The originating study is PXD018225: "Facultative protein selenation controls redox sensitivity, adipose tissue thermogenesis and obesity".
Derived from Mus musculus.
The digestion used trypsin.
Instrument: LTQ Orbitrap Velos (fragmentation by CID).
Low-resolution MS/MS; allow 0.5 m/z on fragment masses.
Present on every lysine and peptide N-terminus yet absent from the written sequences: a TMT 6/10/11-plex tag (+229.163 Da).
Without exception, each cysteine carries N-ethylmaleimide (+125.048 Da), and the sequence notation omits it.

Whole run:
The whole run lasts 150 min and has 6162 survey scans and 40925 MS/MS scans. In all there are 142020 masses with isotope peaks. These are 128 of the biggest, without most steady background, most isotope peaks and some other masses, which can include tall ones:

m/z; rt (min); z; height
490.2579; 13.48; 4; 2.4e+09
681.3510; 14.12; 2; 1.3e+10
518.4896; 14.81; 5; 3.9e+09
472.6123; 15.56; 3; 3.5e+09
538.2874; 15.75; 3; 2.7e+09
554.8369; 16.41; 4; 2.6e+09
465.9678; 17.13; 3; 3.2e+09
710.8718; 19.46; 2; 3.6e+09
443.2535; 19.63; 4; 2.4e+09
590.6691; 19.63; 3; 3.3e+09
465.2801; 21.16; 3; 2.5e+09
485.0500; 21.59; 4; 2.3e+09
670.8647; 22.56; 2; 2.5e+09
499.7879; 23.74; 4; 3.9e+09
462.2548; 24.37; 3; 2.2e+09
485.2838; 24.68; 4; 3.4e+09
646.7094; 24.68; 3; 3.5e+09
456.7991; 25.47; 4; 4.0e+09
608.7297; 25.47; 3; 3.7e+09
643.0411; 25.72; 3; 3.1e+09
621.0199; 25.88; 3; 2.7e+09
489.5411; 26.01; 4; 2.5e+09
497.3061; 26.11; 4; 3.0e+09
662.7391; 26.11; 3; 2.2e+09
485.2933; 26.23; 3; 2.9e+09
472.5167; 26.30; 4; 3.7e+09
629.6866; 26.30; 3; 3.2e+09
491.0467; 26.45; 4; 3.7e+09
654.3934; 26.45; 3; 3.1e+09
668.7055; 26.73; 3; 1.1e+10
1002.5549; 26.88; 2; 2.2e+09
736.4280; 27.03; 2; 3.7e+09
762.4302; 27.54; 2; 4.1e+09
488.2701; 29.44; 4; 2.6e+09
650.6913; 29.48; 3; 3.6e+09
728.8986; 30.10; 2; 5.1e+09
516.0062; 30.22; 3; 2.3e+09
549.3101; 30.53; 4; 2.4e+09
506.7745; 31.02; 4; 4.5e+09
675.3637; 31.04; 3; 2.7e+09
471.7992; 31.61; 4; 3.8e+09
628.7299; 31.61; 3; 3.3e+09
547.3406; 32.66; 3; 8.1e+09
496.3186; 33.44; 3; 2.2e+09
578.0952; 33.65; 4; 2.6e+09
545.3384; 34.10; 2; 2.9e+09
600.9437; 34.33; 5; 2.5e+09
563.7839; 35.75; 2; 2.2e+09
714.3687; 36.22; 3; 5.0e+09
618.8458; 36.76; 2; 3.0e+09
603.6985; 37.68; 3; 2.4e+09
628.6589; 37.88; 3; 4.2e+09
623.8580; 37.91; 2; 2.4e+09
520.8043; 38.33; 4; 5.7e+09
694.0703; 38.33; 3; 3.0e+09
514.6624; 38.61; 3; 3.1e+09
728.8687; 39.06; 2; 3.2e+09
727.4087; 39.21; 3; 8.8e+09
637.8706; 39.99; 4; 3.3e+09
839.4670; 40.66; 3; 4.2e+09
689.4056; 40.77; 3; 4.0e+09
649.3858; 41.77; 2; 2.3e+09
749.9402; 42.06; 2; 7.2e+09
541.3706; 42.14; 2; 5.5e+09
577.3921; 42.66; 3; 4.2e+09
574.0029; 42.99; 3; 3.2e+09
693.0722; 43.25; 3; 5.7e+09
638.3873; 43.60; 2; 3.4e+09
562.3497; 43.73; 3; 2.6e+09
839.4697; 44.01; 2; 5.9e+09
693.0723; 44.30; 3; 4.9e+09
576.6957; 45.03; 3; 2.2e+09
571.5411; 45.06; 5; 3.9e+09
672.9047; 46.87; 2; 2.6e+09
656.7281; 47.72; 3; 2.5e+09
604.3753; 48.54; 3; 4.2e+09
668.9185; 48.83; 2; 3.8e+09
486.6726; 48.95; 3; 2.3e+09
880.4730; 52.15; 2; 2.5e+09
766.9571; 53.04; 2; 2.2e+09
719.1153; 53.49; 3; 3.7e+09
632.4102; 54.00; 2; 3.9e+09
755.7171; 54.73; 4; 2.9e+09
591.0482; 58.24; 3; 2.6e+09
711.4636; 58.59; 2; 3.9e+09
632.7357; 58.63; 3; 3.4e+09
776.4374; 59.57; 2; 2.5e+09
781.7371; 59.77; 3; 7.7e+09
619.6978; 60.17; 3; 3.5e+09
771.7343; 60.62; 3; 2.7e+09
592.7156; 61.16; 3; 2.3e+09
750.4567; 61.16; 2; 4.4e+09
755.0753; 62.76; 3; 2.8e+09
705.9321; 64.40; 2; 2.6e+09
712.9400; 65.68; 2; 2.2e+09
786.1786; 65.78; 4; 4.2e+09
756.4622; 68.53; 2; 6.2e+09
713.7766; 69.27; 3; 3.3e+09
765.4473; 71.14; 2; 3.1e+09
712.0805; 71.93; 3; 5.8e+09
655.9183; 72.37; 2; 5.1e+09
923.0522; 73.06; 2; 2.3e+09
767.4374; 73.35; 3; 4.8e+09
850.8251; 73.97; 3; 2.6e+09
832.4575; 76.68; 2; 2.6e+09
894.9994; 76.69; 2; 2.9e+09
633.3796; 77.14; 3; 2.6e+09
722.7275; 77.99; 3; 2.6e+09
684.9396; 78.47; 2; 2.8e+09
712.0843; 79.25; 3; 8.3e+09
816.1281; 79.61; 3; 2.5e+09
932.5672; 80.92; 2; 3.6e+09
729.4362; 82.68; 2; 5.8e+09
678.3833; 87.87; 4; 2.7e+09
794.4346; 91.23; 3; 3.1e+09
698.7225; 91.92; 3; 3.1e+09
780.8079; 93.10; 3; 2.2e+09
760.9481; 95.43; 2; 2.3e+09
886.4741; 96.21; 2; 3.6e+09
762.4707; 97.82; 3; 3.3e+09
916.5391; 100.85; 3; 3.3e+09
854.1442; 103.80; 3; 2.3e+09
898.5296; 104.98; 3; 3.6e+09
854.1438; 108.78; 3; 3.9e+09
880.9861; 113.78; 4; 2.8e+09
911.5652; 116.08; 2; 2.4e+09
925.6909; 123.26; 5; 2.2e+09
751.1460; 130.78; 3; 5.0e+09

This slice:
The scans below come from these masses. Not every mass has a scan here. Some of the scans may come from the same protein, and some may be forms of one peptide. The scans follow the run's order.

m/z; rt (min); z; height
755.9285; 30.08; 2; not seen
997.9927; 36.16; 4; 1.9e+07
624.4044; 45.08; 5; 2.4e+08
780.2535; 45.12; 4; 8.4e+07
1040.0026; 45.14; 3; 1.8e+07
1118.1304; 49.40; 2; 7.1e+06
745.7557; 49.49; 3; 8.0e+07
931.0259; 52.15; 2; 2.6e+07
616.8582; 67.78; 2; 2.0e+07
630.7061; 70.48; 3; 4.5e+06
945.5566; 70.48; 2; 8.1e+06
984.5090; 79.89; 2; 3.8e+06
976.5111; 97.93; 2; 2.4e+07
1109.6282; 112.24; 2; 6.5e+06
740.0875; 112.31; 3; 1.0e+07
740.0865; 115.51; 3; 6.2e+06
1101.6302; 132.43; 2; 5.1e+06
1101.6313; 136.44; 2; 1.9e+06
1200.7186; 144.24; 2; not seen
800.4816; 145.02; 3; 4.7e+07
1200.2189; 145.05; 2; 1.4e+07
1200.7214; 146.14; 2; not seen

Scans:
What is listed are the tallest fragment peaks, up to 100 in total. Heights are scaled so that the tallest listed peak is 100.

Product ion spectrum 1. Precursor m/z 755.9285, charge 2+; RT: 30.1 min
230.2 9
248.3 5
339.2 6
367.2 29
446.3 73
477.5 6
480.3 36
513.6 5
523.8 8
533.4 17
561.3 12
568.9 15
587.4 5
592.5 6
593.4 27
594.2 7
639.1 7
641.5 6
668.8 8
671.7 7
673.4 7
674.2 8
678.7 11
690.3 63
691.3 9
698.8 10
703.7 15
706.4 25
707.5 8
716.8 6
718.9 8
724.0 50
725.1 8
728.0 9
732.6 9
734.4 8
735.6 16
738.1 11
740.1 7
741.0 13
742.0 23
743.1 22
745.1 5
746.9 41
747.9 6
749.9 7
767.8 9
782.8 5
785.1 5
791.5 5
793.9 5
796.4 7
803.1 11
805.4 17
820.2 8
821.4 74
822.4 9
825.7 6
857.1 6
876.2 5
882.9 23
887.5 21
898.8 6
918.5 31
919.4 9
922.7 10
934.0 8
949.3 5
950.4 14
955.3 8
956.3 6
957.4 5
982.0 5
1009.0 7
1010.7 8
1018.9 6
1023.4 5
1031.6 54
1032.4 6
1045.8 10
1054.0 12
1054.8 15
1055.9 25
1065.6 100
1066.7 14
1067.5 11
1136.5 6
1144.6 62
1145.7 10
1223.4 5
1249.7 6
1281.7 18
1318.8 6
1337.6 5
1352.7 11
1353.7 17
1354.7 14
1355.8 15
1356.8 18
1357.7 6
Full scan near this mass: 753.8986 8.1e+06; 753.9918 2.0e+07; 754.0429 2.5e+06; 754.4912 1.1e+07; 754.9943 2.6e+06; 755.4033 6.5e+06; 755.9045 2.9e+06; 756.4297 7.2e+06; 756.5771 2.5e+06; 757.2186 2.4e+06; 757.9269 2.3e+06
Shortlist:
- HLLLDEDALSR	99%
Source protein: Peroxisomal ATPase PEX6 (Pex6, Q99LC9)
What each peak is: {"339.2": "a1", "367.2": "b1", "446.3": "y4", "480.3": "b2", "533.4": "b7++", "561.3": "y5", "568.9": "b8++", "593.4": "b3", "668.8": "b10++", "690.3": "y6", "691.3": "y6 M+1", "706.4": "b4", "707.5": "b4 M+1", "746.9": "precursor-H2O++", "805.4": "y7", "821.4": "b5", "822.4": "b5 M+1", "918.5": "y8", "919.4": "y8 M+1", "950.4": "b6", "1031.6": "y9", "1032.4": "y9 M+1", "1065.6": "b7", "1066.7": "b7 M+1", "1136.5": "b8", "1144.6": "y10", "1145.7": "y10 M+1", "1249.7": "b9", "1318.8": "b10-H2O"}

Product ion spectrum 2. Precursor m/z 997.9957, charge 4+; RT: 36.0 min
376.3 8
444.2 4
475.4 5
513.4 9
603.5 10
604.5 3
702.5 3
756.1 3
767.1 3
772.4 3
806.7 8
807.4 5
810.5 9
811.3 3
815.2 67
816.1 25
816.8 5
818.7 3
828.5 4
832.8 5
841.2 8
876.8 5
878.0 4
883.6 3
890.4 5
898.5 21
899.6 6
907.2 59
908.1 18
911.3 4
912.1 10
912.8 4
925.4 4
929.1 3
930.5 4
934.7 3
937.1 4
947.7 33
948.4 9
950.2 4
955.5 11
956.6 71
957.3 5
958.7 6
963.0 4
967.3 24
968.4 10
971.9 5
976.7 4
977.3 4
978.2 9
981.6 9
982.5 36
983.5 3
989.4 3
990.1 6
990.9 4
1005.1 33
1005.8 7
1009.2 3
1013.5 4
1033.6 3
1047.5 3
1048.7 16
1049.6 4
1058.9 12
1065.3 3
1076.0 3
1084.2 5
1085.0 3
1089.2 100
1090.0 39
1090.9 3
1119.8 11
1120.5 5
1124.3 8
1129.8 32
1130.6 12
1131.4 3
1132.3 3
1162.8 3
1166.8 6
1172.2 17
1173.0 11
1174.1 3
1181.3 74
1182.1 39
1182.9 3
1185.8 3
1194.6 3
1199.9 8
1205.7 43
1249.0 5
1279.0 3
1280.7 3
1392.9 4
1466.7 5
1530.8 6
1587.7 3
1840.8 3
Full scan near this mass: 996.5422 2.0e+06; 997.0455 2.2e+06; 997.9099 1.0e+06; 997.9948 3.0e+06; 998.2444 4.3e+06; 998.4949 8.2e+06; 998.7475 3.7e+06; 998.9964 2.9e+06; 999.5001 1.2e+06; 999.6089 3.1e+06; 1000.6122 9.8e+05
Shortlist:
- EEAQAGEQDLNHEAAADPAPSPPNDFQNNVQVK	99%
Source protein: Protein OS-9 (Os9, Q8K2C7)
What each peak is: {"376.3": "y1", "475.4": "y2", "603.5": "y3", "604.5": "y3 M+1", "702.5": "y4", "815.2": "b6 or y12++", "907.2": "y14++", "912.1": "b15++", "930.5": "y6", "947.7": "b16++", "967.3": "y25-H2O+++", "1005.1": "b17++", "1048.7": "y17++", "1058.9": "y27+++ or y7", "1084.2": "y18++", "1089.2": "b19++", "1119.8": "y19++", "1172.2": "b21-H2O++", "1181.3": "b21++", "1205.7": "y8"}

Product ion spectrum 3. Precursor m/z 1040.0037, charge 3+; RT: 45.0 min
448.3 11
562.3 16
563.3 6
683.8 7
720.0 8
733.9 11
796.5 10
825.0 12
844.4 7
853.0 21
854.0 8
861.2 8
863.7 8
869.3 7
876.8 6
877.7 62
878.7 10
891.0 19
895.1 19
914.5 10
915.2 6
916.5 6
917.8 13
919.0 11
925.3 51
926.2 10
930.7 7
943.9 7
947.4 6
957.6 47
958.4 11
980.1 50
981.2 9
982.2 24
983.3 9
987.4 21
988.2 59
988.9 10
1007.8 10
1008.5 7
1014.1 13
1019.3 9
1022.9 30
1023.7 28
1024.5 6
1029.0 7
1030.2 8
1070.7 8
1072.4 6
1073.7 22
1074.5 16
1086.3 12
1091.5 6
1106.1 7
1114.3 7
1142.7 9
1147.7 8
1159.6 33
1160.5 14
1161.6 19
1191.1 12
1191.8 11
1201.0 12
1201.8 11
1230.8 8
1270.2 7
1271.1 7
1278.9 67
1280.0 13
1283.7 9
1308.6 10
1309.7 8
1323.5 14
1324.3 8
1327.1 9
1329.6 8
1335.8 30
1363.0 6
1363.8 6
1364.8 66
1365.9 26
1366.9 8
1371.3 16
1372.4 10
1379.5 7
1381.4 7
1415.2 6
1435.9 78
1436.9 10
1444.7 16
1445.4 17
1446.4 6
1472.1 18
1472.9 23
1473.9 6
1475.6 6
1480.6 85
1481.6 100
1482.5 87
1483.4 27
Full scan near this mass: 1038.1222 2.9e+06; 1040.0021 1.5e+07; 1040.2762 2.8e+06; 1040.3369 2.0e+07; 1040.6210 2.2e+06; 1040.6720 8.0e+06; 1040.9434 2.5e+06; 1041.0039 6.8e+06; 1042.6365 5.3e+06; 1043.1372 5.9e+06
Shortlist:
- FANPGKPILKPNKPLILANR	99%
Source protein: Small ribosomal subunit protein mS37 (Chchd1, Q9CQA6)
What each peak is: {"448.3": "b2", "562.3": "b3", "563.3": "b3 M+1", "796.5": "y7", "877.7": "b10++", "982.2": "b19+++", "1073.7": "b6", "1074.5": "b6 M+1", "1278.9": "y17++", "1283.7": "b8", "1323.5": "b16++", "1335.8": "y18++", "1364.8": "y10", "1365.9": "y10 M+1", "1472.9": "b19++"}

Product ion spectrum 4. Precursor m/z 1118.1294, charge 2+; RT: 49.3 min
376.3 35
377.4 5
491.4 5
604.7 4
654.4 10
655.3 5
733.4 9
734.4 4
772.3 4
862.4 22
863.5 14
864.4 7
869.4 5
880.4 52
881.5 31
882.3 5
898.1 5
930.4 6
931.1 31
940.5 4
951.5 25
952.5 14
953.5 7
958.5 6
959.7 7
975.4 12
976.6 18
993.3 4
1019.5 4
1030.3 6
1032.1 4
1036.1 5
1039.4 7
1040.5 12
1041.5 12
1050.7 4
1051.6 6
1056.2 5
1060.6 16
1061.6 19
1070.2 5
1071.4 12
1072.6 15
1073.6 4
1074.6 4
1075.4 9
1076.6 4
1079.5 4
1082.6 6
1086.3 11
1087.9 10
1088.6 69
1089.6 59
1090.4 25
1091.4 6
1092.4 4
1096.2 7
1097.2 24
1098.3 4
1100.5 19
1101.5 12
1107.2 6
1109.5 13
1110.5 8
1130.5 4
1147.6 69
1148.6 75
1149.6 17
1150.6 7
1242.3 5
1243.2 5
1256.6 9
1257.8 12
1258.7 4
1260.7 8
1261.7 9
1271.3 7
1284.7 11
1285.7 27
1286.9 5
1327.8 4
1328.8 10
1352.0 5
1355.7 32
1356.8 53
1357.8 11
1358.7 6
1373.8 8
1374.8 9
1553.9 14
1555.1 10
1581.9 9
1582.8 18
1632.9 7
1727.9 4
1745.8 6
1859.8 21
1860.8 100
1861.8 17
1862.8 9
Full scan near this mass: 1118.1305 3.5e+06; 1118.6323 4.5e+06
Shortlist:
- FAREEIIPVAPEYDK	99%
Source protein: Medium-chain specific acyl-CoA dehydrogenase, mitochondrial (Acadm, P45952)
What each peak is: {"376.3": "y1", "491.4": "y2", "654.4": "y3", "655.3": "y3 M+1", "733.4": "b4", "734.4": "b4 M+1", "862.4": "b5", "863.5": "b5 M+1", "880.4": "y5", "881.5": "y5 M+1", "951.5": "y6", "952.5": "y6 M+1", "958.5": "b6-NH3", "975.4": "b6", "1050.7": "y7", "1060.6": "a7", "1071.4": "b7-NH3", "1088.6": "b7", "1089.6": "b7 M+1", "1130.5": "y8-NH3", "1147.6": "y8", "1260.7": "y9", "1284.7": "b9", "1327.8": "a10", "1355.7": "b10", "1356.8": "y10-NH3", "1357.8": "y10-NH3 M+1", "1373.8": "y10", "1553.9": "a12", "1581.9": "b12", "1727.9": "b13-NH3", "1859.8": "b14"}

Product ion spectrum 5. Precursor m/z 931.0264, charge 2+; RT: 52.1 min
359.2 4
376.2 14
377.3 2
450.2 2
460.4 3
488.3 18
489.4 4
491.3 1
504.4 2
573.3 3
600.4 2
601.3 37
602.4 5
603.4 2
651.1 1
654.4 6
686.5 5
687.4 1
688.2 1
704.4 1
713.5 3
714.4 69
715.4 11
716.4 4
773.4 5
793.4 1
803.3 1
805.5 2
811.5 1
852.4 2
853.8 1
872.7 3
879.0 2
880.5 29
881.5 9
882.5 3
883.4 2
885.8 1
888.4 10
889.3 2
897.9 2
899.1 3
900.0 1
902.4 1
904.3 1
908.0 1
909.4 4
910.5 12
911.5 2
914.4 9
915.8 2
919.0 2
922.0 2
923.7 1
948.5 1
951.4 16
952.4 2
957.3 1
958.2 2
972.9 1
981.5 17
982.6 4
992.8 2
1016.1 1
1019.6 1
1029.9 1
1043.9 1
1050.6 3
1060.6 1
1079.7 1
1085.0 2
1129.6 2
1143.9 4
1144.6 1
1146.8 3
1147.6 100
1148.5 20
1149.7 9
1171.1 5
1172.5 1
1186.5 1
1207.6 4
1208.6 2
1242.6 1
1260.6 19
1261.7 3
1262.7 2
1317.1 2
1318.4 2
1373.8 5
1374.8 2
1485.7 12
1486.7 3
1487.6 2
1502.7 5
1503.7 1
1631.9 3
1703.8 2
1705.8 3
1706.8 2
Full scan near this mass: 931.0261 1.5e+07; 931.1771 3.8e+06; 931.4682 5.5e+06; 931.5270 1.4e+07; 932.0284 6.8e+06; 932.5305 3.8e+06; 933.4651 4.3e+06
Against scan 4, the neutral mass is about 374.21 Da lighter. Shared peaks include scan 4's y1, y3, y5, y6, y8, y9 and y10. Shifted by that mass: scan 4's b4 to 359.2 (b1 here), b5 to 488.3 (b2 here), b6 to 601.3 (b3 here), b7 to 714.4 (b4 here), b9 to 910.5 (b6 here).
Shortlist:
- EEIIPVAPEYDK	99%
Source protein: Medium-chain specific acyl-CoA dehydrogenase, mitochondrial (Acadm, P45952)
What each peak is: {"359.2": "b1", "376.2": "y1", "377.3": "y1 M+1", "460.4": "a2", "488.3": "b2", "489.4": "b2 M+1", "573.3": "a3", "601.3": "b3", "602.4": "b3 M+1", "654.4": "y3", "686.5": "a4", "714.4": "b4", "715.4": "b4 M+1", "880.5": "y5", "881.5": "y5 M+1", "910.5": "b6", "911.5": "b6 M+1", "951.4": "y6", "952.4": "y6 M+1", "981.5": "b7", "982.6": "b7 M+1", "1147.6": "y8", "1148.5": "y8 M+1", "1207.6": "b9", "1208.6": "b9 M+1", "1260.6": "y9", "1261.7": "y9 M+1", "1373.8": "y10", "1374.8": "y10 M+1", "1485.7": "b11", "1486.7": "b11 M+1", "1502.7": "y11", "1503.7": "y11 M+1"}

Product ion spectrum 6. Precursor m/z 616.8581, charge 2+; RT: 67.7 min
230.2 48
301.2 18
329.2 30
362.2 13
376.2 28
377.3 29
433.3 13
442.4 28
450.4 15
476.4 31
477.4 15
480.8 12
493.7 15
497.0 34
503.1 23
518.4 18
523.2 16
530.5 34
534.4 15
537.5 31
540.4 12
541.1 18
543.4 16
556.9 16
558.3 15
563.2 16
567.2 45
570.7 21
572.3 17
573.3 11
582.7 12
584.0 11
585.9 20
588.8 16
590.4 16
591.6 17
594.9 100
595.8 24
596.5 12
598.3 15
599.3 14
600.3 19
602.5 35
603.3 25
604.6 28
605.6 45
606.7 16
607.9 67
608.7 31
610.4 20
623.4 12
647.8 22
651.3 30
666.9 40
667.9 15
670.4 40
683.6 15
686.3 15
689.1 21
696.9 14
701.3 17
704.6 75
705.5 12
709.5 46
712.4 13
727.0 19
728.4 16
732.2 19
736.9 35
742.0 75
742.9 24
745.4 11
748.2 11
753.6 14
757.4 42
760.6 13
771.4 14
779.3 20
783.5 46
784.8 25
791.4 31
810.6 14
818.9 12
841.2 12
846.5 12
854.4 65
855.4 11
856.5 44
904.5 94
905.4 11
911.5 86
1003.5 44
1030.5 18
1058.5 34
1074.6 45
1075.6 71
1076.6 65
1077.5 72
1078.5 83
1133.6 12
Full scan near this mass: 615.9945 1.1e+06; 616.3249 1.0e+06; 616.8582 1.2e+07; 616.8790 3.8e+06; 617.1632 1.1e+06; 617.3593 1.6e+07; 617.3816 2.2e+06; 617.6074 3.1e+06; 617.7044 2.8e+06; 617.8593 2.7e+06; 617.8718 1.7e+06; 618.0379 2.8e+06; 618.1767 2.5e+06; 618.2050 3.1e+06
Shortlist:
- VLCLAGFR	99%
Source protein: Esterase OVCA2 (Ovca2, Q9D7E3)
What each peak is: {"301.2": "a1", "329.2": "b1", "362.2": "y3-NH3", "442.4": "b2", "450.4": "y4", "563.2": "y5", "607.9": "precursor-H2O++", "670.4": "b3", "783.5": "b4", "791.4": "y6", "854.4": "b5", "855.4": "b5 M+1", "904.5": "y7", "905.4": "y7 M+1", "911.5": "b6", "1058.5": "b7"}

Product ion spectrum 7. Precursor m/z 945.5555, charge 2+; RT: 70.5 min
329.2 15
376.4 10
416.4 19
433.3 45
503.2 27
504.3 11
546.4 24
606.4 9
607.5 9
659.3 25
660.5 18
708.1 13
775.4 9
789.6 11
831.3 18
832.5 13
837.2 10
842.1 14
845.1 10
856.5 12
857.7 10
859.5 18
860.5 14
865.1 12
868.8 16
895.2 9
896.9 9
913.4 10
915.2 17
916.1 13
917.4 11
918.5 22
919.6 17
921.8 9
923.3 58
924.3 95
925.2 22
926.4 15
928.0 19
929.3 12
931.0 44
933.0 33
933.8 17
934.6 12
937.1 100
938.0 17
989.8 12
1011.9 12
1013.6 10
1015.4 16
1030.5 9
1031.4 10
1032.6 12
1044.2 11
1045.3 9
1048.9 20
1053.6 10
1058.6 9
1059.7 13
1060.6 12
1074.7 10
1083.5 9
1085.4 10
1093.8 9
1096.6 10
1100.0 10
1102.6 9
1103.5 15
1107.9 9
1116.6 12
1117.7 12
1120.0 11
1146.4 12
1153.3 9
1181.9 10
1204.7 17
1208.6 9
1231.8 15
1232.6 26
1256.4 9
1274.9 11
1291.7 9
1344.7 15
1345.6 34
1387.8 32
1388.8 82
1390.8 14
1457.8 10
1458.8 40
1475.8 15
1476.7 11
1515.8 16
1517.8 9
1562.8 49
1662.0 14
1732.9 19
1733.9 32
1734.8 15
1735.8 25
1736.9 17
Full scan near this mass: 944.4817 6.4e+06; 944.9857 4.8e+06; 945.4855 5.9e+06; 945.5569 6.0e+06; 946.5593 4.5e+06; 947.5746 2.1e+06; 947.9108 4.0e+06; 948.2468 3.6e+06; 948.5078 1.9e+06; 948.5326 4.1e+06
Shortlist:
- VSSPSSGSLAELLGK	99%
Source protein: FAST kinase domain-containing protein 4 (Tbrg4, Q91YM4)
What each peak is: {"329.2": "b1", "376.4": "y1", "433.3": "y2", "503.2": "b3", "504.3": "b3 M+1", "546.4": "y3", "659.3": "y4 or a5", "859.5": "y6", "918.5": "b8", "1013.6": "b9-H2O", "1059.7": "y8", "1102.6": "b10", "1116.6": "y9", "1231.8": "b11", "1344.7": "b12", "1387.8": "y12", "1457.8": "b13"}

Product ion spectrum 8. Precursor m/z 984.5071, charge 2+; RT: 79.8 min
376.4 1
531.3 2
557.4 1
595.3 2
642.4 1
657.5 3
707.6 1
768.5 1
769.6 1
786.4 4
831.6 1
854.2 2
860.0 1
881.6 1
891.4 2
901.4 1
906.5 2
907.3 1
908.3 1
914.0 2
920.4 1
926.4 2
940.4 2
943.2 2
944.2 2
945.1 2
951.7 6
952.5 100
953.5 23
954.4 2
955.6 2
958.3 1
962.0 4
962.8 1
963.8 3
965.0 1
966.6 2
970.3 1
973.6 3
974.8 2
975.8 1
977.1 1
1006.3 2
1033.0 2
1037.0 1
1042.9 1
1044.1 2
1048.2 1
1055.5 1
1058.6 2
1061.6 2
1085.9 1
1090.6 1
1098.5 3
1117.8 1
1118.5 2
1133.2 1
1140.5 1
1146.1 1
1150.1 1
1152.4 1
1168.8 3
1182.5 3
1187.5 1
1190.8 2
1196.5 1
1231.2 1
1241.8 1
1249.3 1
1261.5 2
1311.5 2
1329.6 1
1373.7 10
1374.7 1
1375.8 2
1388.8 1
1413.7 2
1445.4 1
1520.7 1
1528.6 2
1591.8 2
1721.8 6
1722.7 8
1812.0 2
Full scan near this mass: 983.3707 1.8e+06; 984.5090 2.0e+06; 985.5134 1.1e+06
Shortlist:
- M[Oxidation]AFPCFDEPALK	90%
Source protein: Endoplasmic reticulum aminopeptidase 1 (Erap1, Q9EQH2)
What each peak is: {"657.5": "y4", "786.4": "y5", "1182.5": "b7", "1311.5": "b8", "1373.7": "y9", "1374.7": "y9 M+1"}

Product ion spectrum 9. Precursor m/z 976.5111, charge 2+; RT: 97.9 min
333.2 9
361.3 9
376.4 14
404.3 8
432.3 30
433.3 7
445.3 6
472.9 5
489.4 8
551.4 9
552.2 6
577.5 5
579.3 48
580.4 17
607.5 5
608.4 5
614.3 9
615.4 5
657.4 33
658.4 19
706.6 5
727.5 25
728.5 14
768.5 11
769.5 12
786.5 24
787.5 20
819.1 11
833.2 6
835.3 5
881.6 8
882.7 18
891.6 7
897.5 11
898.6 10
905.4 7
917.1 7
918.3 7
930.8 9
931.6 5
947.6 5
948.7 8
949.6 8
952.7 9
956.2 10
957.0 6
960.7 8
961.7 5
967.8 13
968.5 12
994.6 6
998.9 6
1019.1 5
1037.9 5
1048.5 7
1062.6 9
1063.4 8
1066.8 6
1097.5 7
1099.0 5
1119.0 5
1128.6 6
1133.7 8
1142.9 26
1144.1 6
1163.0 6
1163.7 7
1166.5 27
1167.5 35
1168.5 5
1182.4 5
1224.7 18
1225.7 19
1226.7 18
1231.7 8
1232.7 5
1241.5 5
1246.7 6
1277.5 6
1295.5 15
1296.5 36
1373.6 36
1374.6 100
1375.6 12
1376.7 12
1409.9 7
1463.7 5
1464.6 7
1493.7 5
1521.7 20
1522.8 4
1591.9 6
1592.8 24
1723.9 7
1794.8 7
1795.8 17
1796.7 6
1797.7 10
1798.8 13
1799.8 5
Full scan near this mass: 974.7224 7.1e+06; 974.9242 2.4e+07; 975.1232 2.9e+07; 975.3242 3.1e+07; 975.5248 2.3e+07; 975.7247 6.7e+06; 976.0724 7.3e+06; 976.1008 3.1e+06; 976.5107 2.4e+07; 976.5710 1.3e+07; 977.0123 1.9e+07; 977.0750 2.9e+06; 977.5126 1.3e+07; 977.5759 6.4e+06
Relative to scan 8, this peptide measures about 15.99 Da lighter. Shared peaks include that scan's y4, y5 and y9. Moved by the same mass: that scan's b7 to 1166.5, b8 to 1295.5.
Shortlist:
- MAFPCFDEPALK	99%
Source protein: Endoplasmic reticulum aminopeptidase 1 (Erap1, Q9EQH2)
What each peak is: {"333.2": "a1", "361.3": "b1", "376.4": "y1", "404.3": "a2", "432.3": "b2", "433.3": "b2 M+1", "489.4": "y2", "551.4": "a3", "579.3": "b3", "580.4": "b3 M+1", "657.4": "y4", "768.5": "y5-H2O", "769.5": "y5-NH3", "786.5": "y5", "967.8": "precursor-H2O++", "1048.5": "y7", "1166.5": "b7", "1277.5": "b8-H2O", "1295.5": "b8", "1373.6": "y9", "1374.6": "b9-H2O", "1375.6": "b9-H2O M+1", "1463.7": "b10", "1591.9": "y11"}

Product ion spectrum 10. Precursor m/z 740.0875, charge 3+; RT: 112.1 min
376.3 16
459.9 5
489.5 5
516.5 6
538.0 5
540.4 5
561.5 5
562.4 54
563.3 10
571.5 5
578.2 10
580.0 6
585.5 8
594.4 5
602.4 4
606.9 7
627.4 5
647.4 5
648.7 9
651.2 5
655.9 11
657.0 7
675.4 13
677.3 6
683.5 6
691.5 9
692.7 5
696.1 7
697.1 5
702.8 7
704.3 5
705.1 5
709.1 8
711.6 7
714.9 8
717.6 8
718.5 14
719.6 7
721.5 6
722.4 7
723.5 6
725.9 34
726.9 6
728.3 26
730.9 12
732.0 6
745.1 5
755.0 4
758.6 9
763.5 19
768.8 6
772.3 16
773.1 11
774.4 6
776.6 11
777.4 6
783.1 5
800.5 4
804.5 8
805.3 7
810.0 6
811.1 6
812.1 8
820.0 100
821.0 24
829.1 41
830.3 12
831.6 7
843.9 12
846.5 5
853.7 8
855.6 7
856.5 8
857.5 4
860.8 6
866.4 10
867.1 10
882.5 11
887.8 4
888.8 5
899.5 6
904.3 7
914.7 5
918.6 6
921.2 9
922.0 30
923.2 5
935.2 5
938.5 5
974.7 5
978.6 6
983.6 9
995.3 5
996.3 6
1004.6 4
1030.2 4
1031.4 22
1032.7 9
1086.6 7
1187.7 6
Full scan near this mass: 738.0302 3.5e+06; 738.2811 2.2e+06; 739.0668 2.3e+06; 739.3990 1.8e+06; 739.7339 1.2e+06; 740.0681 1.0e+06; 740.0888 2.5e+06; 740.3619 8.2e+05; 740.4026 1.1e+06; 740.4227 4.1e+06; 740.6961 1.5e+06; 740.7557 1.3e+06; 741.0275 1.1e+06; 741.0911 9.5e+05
Shortlist:
- TCLM[Oxidation]VLPSVQTIWK	90%
Source protein: Caveolin-2 (Cav2, Q9WVC3)
What each peak is: {"376.3": "y1", "562.4": "y2", "563.3": "y2 M+1", "585.5": "y8-H2O++", "675.4": "y3", "691.5": "y10-H2O++", "763.5": "b11-H2O++", "772.3": "b11++", "776.6": "y4", "777.4": "y4 M+1", "820.0": "b12-H2O++", "829.1": "b12++", "830.3": "y12++", "918.6": "b5", "922.0": "b13++", "1031.4": "b6", "1187.7": "y8"}

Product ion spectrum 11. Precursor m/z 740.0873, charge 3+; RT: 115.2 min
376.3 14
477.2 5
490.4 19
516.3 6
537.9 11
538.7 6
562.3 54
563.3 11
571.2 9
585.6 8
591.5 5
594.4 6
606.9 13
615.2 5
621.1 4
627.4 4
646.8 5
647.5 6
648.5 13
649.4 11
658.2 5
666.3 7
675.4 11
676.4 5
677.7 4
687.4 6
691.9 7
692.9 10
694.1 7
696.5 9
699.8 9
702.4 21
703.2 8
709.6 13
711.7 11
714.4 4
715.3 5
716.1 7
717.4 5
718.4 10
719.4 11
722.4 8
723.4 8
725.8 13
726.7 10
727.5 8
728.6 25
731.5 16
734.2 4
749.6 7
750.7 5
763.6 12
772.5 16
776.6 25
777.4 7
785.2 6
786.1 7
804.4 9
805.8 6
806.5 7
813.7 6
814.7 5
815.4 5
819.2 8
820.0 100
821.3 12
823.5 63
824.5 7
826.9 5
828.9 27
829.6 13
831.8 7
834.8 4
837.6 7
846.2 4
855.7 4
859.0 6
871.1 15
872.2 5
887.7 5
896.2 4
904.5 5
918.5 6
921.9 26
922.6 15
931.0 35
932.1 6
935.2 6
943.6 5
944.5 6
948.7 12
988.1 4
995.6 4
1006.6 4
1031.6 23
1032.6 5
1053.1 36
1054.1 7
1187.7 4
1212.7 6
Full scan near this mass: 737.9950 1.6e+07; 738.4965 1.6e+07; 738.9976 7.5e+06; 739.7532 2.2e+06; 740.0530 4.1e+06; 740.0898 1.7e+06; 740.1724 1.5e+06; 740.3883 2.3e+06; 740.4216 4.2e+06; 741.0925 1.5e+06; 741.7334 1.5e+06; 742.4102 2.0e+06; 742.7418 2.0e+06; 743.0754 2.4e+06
Same precursor as scan 10, but 3 min later. Shared peaks include that scan's b11++, b12++, b13++, y1, y2, y3, y4 and y8.
Shortlist:
- TCLM[Oxidation]VLPSVQTIWK	90%
Source protein: Caveolin-2 (Cav2, Q9WVC3)
What each peak is: {"376.3": "y1", "562.3": "y2", "563.3": "y2 M+1", "594.4": "y8++", "675.4": "y3", "676.4": "y3 M+1", "763.6": "b11-H2O++", "772.5": "b11++", "776.6": "y4", "777.4": "y4 M+1", "820.0": "b12-H2O++", "828.9": "b12++", "904.5": "y5", "918.5": "b5", "921.9": "b13++", "1031.6": "b6", "1032.6": "b6 M+1", "1187.7": "y8"}

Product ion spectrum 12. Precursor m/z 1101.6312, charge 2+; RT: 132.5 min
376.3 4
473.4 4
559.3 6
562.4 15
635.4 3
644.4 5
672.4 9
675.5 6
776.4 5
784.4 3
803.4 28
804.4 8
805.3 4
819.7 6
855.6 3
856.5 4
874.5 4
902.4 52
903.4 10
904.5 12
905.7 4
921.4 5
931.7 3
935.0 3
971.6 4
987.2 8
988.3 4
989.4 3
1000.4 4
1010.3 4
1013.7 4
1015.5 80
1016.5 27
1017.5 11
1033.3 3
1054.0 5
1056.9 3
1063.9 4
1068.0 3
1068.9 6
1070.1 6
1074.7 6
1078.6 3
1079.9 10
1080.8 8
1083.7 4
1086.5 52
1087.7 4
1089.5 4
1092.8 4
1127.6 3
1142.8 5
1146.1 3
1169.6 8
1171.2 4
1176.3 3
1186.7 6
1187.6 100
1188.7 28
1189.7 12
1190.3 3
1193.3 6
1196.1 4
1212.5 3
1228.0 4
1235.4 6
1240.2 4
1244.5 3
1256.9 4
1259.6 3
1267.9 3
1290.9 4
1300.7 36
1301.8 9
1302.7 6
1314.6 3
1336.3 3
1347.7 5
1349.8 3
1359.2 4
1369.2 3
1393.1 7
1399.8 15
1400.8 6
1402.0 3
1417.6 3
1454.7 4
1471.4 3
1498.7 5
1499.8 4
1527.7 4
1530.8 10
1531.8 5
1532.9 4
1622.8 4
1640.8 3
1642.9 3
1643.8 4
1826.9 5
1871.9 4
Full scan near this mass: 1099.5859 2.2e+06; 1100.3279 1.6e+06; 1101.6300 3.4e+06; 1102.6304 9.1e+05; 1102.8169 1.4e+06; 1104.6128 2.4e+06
Relative to scan 11, this peptide measures about 15.99 Da lighter. Recurring here: that scan's y1, y2, y3, y4, y5 and y8. Moved by the same mass: that scan's b5 to 902.4, b6 to 1015.5.
Shortlist:
- TCLMVLPSVQTIWK	99%
Source protein: Caveolin-2 (Cav2, Q9WVC3)
What each peak is: {"376.3": "y1", "559.3": "b2", "562.4": "y2", "672.4": "b3", "675.5": "y3", "776.4": "y4", "803.4": "b4", "804.4": "b4 M+1", "874.5": "a5", "902.4": "b5", "903.4": "b5 M+1", "904.5": "y5", "905.7": "y5 M+1", "1015.5": "b6", "1016.5": "b6 M+1", "1169.6": "y8-H2O", "1187.6": "y8", "1188.7": "y8 M+1", "1300.7": "y9", "1301.8": "y9 M+1", "1399.8": "y10", "1400.8": "y10 M+1", "1527.7": "b11", "1530.8": "y11", "1531.8": "y11 M+1", "1622.8": "b12-H2O", "1640.8": "b12", "1826.9": "b13", "1871.9": "y13"}

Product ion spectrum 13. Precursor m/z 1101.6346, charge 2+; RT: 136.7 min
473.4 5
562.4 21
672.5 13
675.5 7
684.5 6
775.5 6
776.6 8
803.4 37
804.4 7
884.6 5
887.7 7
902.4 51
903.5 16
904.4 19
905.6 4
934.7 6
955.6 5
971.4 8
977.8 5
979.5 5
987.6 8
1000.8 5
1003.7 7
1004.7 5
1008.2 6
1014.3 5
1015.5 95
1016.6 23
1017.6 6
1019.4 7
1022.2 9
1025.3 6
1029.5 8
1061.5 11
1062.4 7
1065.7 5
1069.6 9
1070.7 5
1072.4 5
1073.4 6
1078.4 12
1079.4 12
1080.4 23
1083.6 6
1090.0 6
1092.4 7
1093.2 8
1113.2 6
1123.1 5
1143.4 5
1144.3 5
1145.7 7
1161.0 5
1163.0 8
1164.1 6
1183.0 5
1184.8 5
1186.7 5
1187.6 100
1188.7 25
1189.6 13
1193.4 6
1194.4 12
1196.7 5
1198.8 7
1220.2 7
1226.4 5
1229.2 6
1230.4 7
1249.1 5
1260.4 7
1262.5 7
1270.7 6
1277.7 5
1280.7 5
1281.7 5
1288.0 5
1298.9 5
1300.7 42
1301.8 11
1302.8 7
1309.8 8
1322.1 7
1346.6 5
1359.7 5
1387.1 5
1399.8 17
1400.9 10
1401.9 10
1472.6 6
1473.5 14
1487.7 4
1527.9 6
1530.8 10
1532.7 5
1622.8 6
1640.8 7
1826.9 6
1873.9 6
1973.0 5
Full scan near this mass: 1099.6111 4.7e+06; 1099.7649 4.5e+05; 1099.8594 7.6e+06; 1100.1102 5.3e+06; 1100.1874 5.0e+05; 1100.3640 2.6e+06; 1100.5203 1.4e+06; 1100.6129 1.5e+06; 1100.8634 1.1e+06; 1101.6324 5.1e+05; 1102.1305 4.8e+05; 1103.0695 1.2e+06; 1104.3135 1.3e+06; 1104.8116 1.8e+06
Same precursor as scan 12, but 4 min later. The peaks in common include that scan's y2, y3, y4, y5, y8, y9, y10 and y11.
Shortlist:
- TCLMVLPSVQTIWK	99%
Source protein: Caveolin-2 (Cav2, Q9WVC3)
What each peak is: {"562.4": "y2", "672.5": "b3", "675.5": "y3", "776.6": "y4", "803.4": "b4", "804.4": "b4 M+1", "902.4": "b5", "903.5": "b5 M+1", "904.4": "y5", "905.6": "y5 M+1", "987.6": "a6", "1003.7": "y6", "1004.7": "y6 M+1", "1015.5": "b6", "1016.6": "b6 M+1", "1187.6": "y8", "1188.7": "y8 M+1", "1270.7": "a9", "1280.7": "b9-H2O", "1281.7": "b9-H2O M+1", "1300.7": "y9", "1301.8": "y9 M+1", "1399.8": "y10", "1400.9": "y10 M+1", "1527.9": "b11", "1530.8": "y11", "1622.8": "b12-H2O", "1640.8": "b12", "1826.9": "b13"}

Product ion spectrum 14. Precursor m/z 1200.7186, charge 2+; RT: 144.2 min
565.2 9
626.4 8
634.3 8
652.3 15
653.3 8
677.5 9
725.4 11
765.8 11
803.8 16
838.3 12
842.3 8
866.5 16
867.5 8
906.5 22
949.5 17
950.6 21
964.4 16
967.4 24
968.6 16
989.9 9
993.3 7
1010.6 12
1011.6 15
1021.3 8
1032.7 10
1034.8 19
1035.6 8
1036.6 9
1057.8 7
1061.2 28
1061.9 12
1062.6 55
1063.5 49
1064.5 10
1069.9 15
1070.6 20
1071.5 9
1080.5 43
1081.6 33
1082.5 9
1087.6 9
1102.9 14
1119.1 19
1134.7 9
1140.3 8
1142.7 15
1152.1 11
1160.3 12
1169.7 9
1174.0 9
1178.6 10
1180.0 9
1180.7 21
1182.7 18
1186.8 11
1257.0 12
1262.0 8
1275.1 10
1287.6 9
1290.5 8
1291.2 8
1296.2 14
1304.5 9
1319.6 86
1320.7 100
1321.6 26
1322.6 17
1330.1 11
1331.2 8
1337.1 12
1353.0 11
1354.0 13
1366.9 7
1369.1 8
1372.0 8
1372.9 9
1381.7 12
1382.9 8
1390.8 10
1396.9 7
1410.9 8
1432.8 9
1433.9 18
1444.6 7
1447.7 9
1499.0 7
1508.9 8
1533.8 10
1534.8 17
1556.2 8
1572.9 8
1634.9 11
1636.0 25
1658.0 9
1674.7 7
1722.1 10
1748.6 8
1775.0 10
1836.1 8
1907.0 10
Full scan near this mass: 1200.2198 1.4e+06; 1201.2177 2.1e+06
Shortlist:
- TYASLTTLPVLATIVSYK with an M+1 precursor	99%
Source protein: Complex I assembly factor TMEM126B, mitochondrial (Tmem126b, Q9D1R1)
What each peak is: {"565.2": "b3", "626.4": "y3", "634.3": "b4-H2O", "652.3": "b4", "653.3": "b4 M+1", "725.4": "y4", "838.3": "y5 or a6", "866.5": "b6", "867.5": "b6 M+1", "949.5": "b7-H2O", "967.4": "b7", "968.6": "b7 M+1", "993.3": "y7-NH3", "1010.6": "y7", "1062.6": "b8-H2O", "1080.5": "b8", "1081.6": "b8 M+1", "1319.6": "y10", "1432.8": "y11", "1533.8": "y12", "1634.9": "y13", "1674.7": "b14"}

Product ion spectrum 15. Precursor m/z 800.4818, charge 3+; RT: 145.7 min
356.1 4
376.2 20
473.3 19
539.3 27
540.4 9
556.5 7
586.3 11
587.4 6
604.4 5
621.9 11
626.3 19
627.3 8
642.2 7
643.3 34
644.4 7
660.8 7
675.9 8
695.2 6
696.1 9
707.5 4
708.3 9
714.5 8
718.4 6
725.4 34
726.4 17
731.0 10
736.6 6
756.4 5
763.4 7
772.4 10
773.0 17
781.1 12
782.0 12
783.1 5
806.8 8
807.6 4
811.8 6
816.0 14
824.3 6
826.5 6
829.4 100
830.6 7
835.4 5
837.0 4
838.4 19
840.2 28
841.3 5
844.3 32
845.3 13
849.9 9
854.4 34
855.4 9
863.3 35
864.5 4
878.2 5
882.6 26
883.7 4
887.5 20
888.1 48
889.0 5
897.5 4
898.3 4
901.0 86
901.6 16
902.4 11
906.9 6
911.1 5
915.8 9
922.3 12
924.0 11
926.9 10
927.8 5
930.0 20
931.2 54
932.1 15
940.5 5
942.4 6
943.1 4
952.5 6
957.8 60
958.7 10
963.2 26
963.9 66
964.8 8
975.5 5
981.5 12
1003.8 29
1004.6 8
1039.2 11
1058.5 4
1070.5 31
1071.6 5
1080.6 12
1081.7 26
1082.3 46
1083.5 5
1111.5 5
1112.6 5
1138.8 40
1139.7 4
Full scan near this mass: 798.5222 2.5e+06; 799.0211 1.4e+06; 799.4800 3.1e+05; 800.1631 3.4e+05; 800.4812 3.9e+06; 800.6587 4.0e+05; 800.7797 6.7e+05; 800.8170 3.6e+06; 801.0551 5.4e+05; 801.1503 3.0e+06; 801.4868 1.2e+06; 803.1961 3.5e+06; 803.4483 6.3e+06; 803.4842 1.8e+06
Shortlist:
- TYASLTTLPVLATIVSYK	90%
Source protein: Complex I assembly factor TMEM126B, mitochondrial (Tmem126b, Q9D1R1)
What each peak is: {"376.2": "y1", "539.3": "y2", "540.4": "y2 M+1", "626.3": "y3", "627.3": "y3 M+1", "725.4": "y4", "726.4": "y4 M+1", "731.0": "b12++", "838.4": "y5 or b14++", "887.5": "b15++", "931.2": "b16++", "1080.6": "b8"}

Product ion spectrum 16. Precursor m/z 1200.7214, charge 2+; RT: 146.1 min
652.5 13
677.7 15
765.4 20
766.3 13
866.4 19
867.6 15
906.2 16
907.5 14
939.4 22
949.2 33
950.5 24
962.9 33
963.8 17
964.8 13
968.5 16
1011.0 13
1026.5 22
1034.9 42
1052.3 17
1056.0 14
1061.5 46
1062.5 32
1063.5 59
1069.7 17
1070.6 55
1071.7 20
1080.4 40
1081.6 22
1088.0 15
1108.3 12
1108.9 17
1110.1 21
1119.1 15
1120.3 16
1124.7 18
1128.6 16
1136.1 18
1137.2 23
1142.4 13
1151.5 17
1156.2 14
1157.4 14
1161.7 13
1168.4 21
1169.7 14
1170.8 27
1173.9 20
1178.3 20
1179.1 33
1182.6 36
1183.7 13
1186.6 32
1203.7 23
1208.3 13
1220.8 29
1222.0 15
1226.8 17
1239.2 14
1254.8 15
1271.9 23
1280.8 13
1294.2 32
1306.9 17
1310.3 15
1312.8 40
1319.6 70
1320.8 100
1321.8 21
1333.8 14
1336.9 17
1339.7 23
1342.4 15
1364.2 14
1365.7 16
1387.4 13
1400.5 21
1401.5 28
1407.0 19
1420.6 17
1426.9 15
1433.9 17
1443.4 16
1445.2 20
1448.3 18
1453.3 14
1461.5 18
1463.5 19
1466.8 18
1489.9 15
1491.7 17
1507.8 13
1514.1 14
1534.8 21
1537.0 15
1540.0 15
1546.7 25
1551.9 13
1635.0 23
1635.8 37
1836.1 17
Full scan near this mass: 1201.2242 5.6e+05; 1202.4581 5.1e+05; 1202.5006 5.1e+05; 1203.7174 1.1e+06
Shortlist:
- TYASLTTLPVLATIVSYK with an M+1 precursor	40%
- another sequence or form	60%
Source protein: Complex I assembly factor TMEM126B, mitochondrial (Tmem126b, Q9D1R1), if the peptide is right
What each peak is: {"765.4": "b5", "866.4": "b6", "939.4": "y6", "1034.9": "y17++", "1080.4": "b8", "1081.6": "b8 M+1", "1319.6": "y10", "1635.0": "y13"}

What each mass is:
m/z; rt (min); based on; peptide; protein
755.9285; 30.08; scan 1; HLLLDEDALSR; Pex6
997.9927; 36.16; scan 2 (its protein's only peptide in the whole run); EEAQAGEQDLNHEAAADPAPSPPNDFQNNVQVK; Os9 (rests on one peptide)
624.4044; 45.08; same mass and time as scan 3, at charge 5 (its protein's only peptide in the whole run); FANPGKPILKPNKPLILANR; Chchd1 (rests on one peptide)
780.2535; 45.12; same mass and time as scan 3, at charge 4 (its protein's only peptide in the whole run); FANPGKPILKPNKPLILANR; Chchd1 (rests on one peptide)
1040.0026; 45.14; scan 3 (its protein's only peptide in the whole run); FANPGKPILKPNKPLILANR; Chchd1 (rests on one peptide)
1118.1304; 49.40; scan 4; FAREEIIPVAPEYDK; Acadm
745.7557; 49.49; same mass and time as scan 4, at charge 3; FAREEIIPVAPEYDK; Acadm
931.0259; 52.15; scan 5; EEIIPVAPEYDK; Acadm
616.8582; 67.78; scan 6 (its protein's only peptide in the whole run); VLCLAGFR; Ovca2 (rests on one peptide)
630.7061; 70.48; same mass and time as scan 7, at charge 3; VSSPSSGSLAELLGK; Tbrg4
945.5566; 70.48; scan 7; VSSPSSGSLAELLGK; Tbrg4
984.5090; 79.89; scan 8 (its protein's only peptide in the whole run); M[Oxidation]AFPCFDEPALK; Erap1 (rests on one peptide)
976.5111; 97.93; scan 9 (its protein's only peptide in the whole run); MAFPCFDEPALK; Erap1 (rests on one peptide)
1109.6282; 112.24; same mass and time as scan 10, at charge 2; TCLM[Oxidation]VLPSVQTIWK; Cav2
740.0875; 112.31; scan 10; TCLM[Oxidation]VLPSVQTIWK; Cav2
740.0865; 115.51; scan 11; TCLM[Oxidation]VLPSVQTIWK; Cav2
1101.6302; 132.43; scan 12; TCLMVLPSVQTIWK; Cav2
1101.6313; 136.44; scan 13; TCLMVLPSVQTIWK; Cav2
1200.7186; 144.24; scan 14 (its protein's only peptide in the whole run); TYASLTTLPVLATIVSYK with an M+1 precursor; Tmem126b (rests on one peptide)
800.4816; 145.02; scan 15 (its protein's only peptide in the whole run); TYASLTTLPVLATIVSYK; Tmem126b (rests on one peptide)
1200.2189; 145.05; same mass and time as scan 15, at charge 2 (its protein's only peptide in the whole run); TYASLTTLPVLATIVSYK; Tmem126b (rests on one peptide)
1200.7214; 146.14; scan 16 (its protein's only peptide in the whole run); TYASLTTLPVLATIVSYK with an M+1 precursor (only a guess); Tmem126b, if the peptide is right (rests on one peptide)

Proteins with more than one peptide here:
- Scans 4 and 5: 2 peptides of Medium-chain specific acyl-CoA dehydrogenase, mitochondrial (Acadm, P45952). These scans cover residues 55-69 of its 421 residues.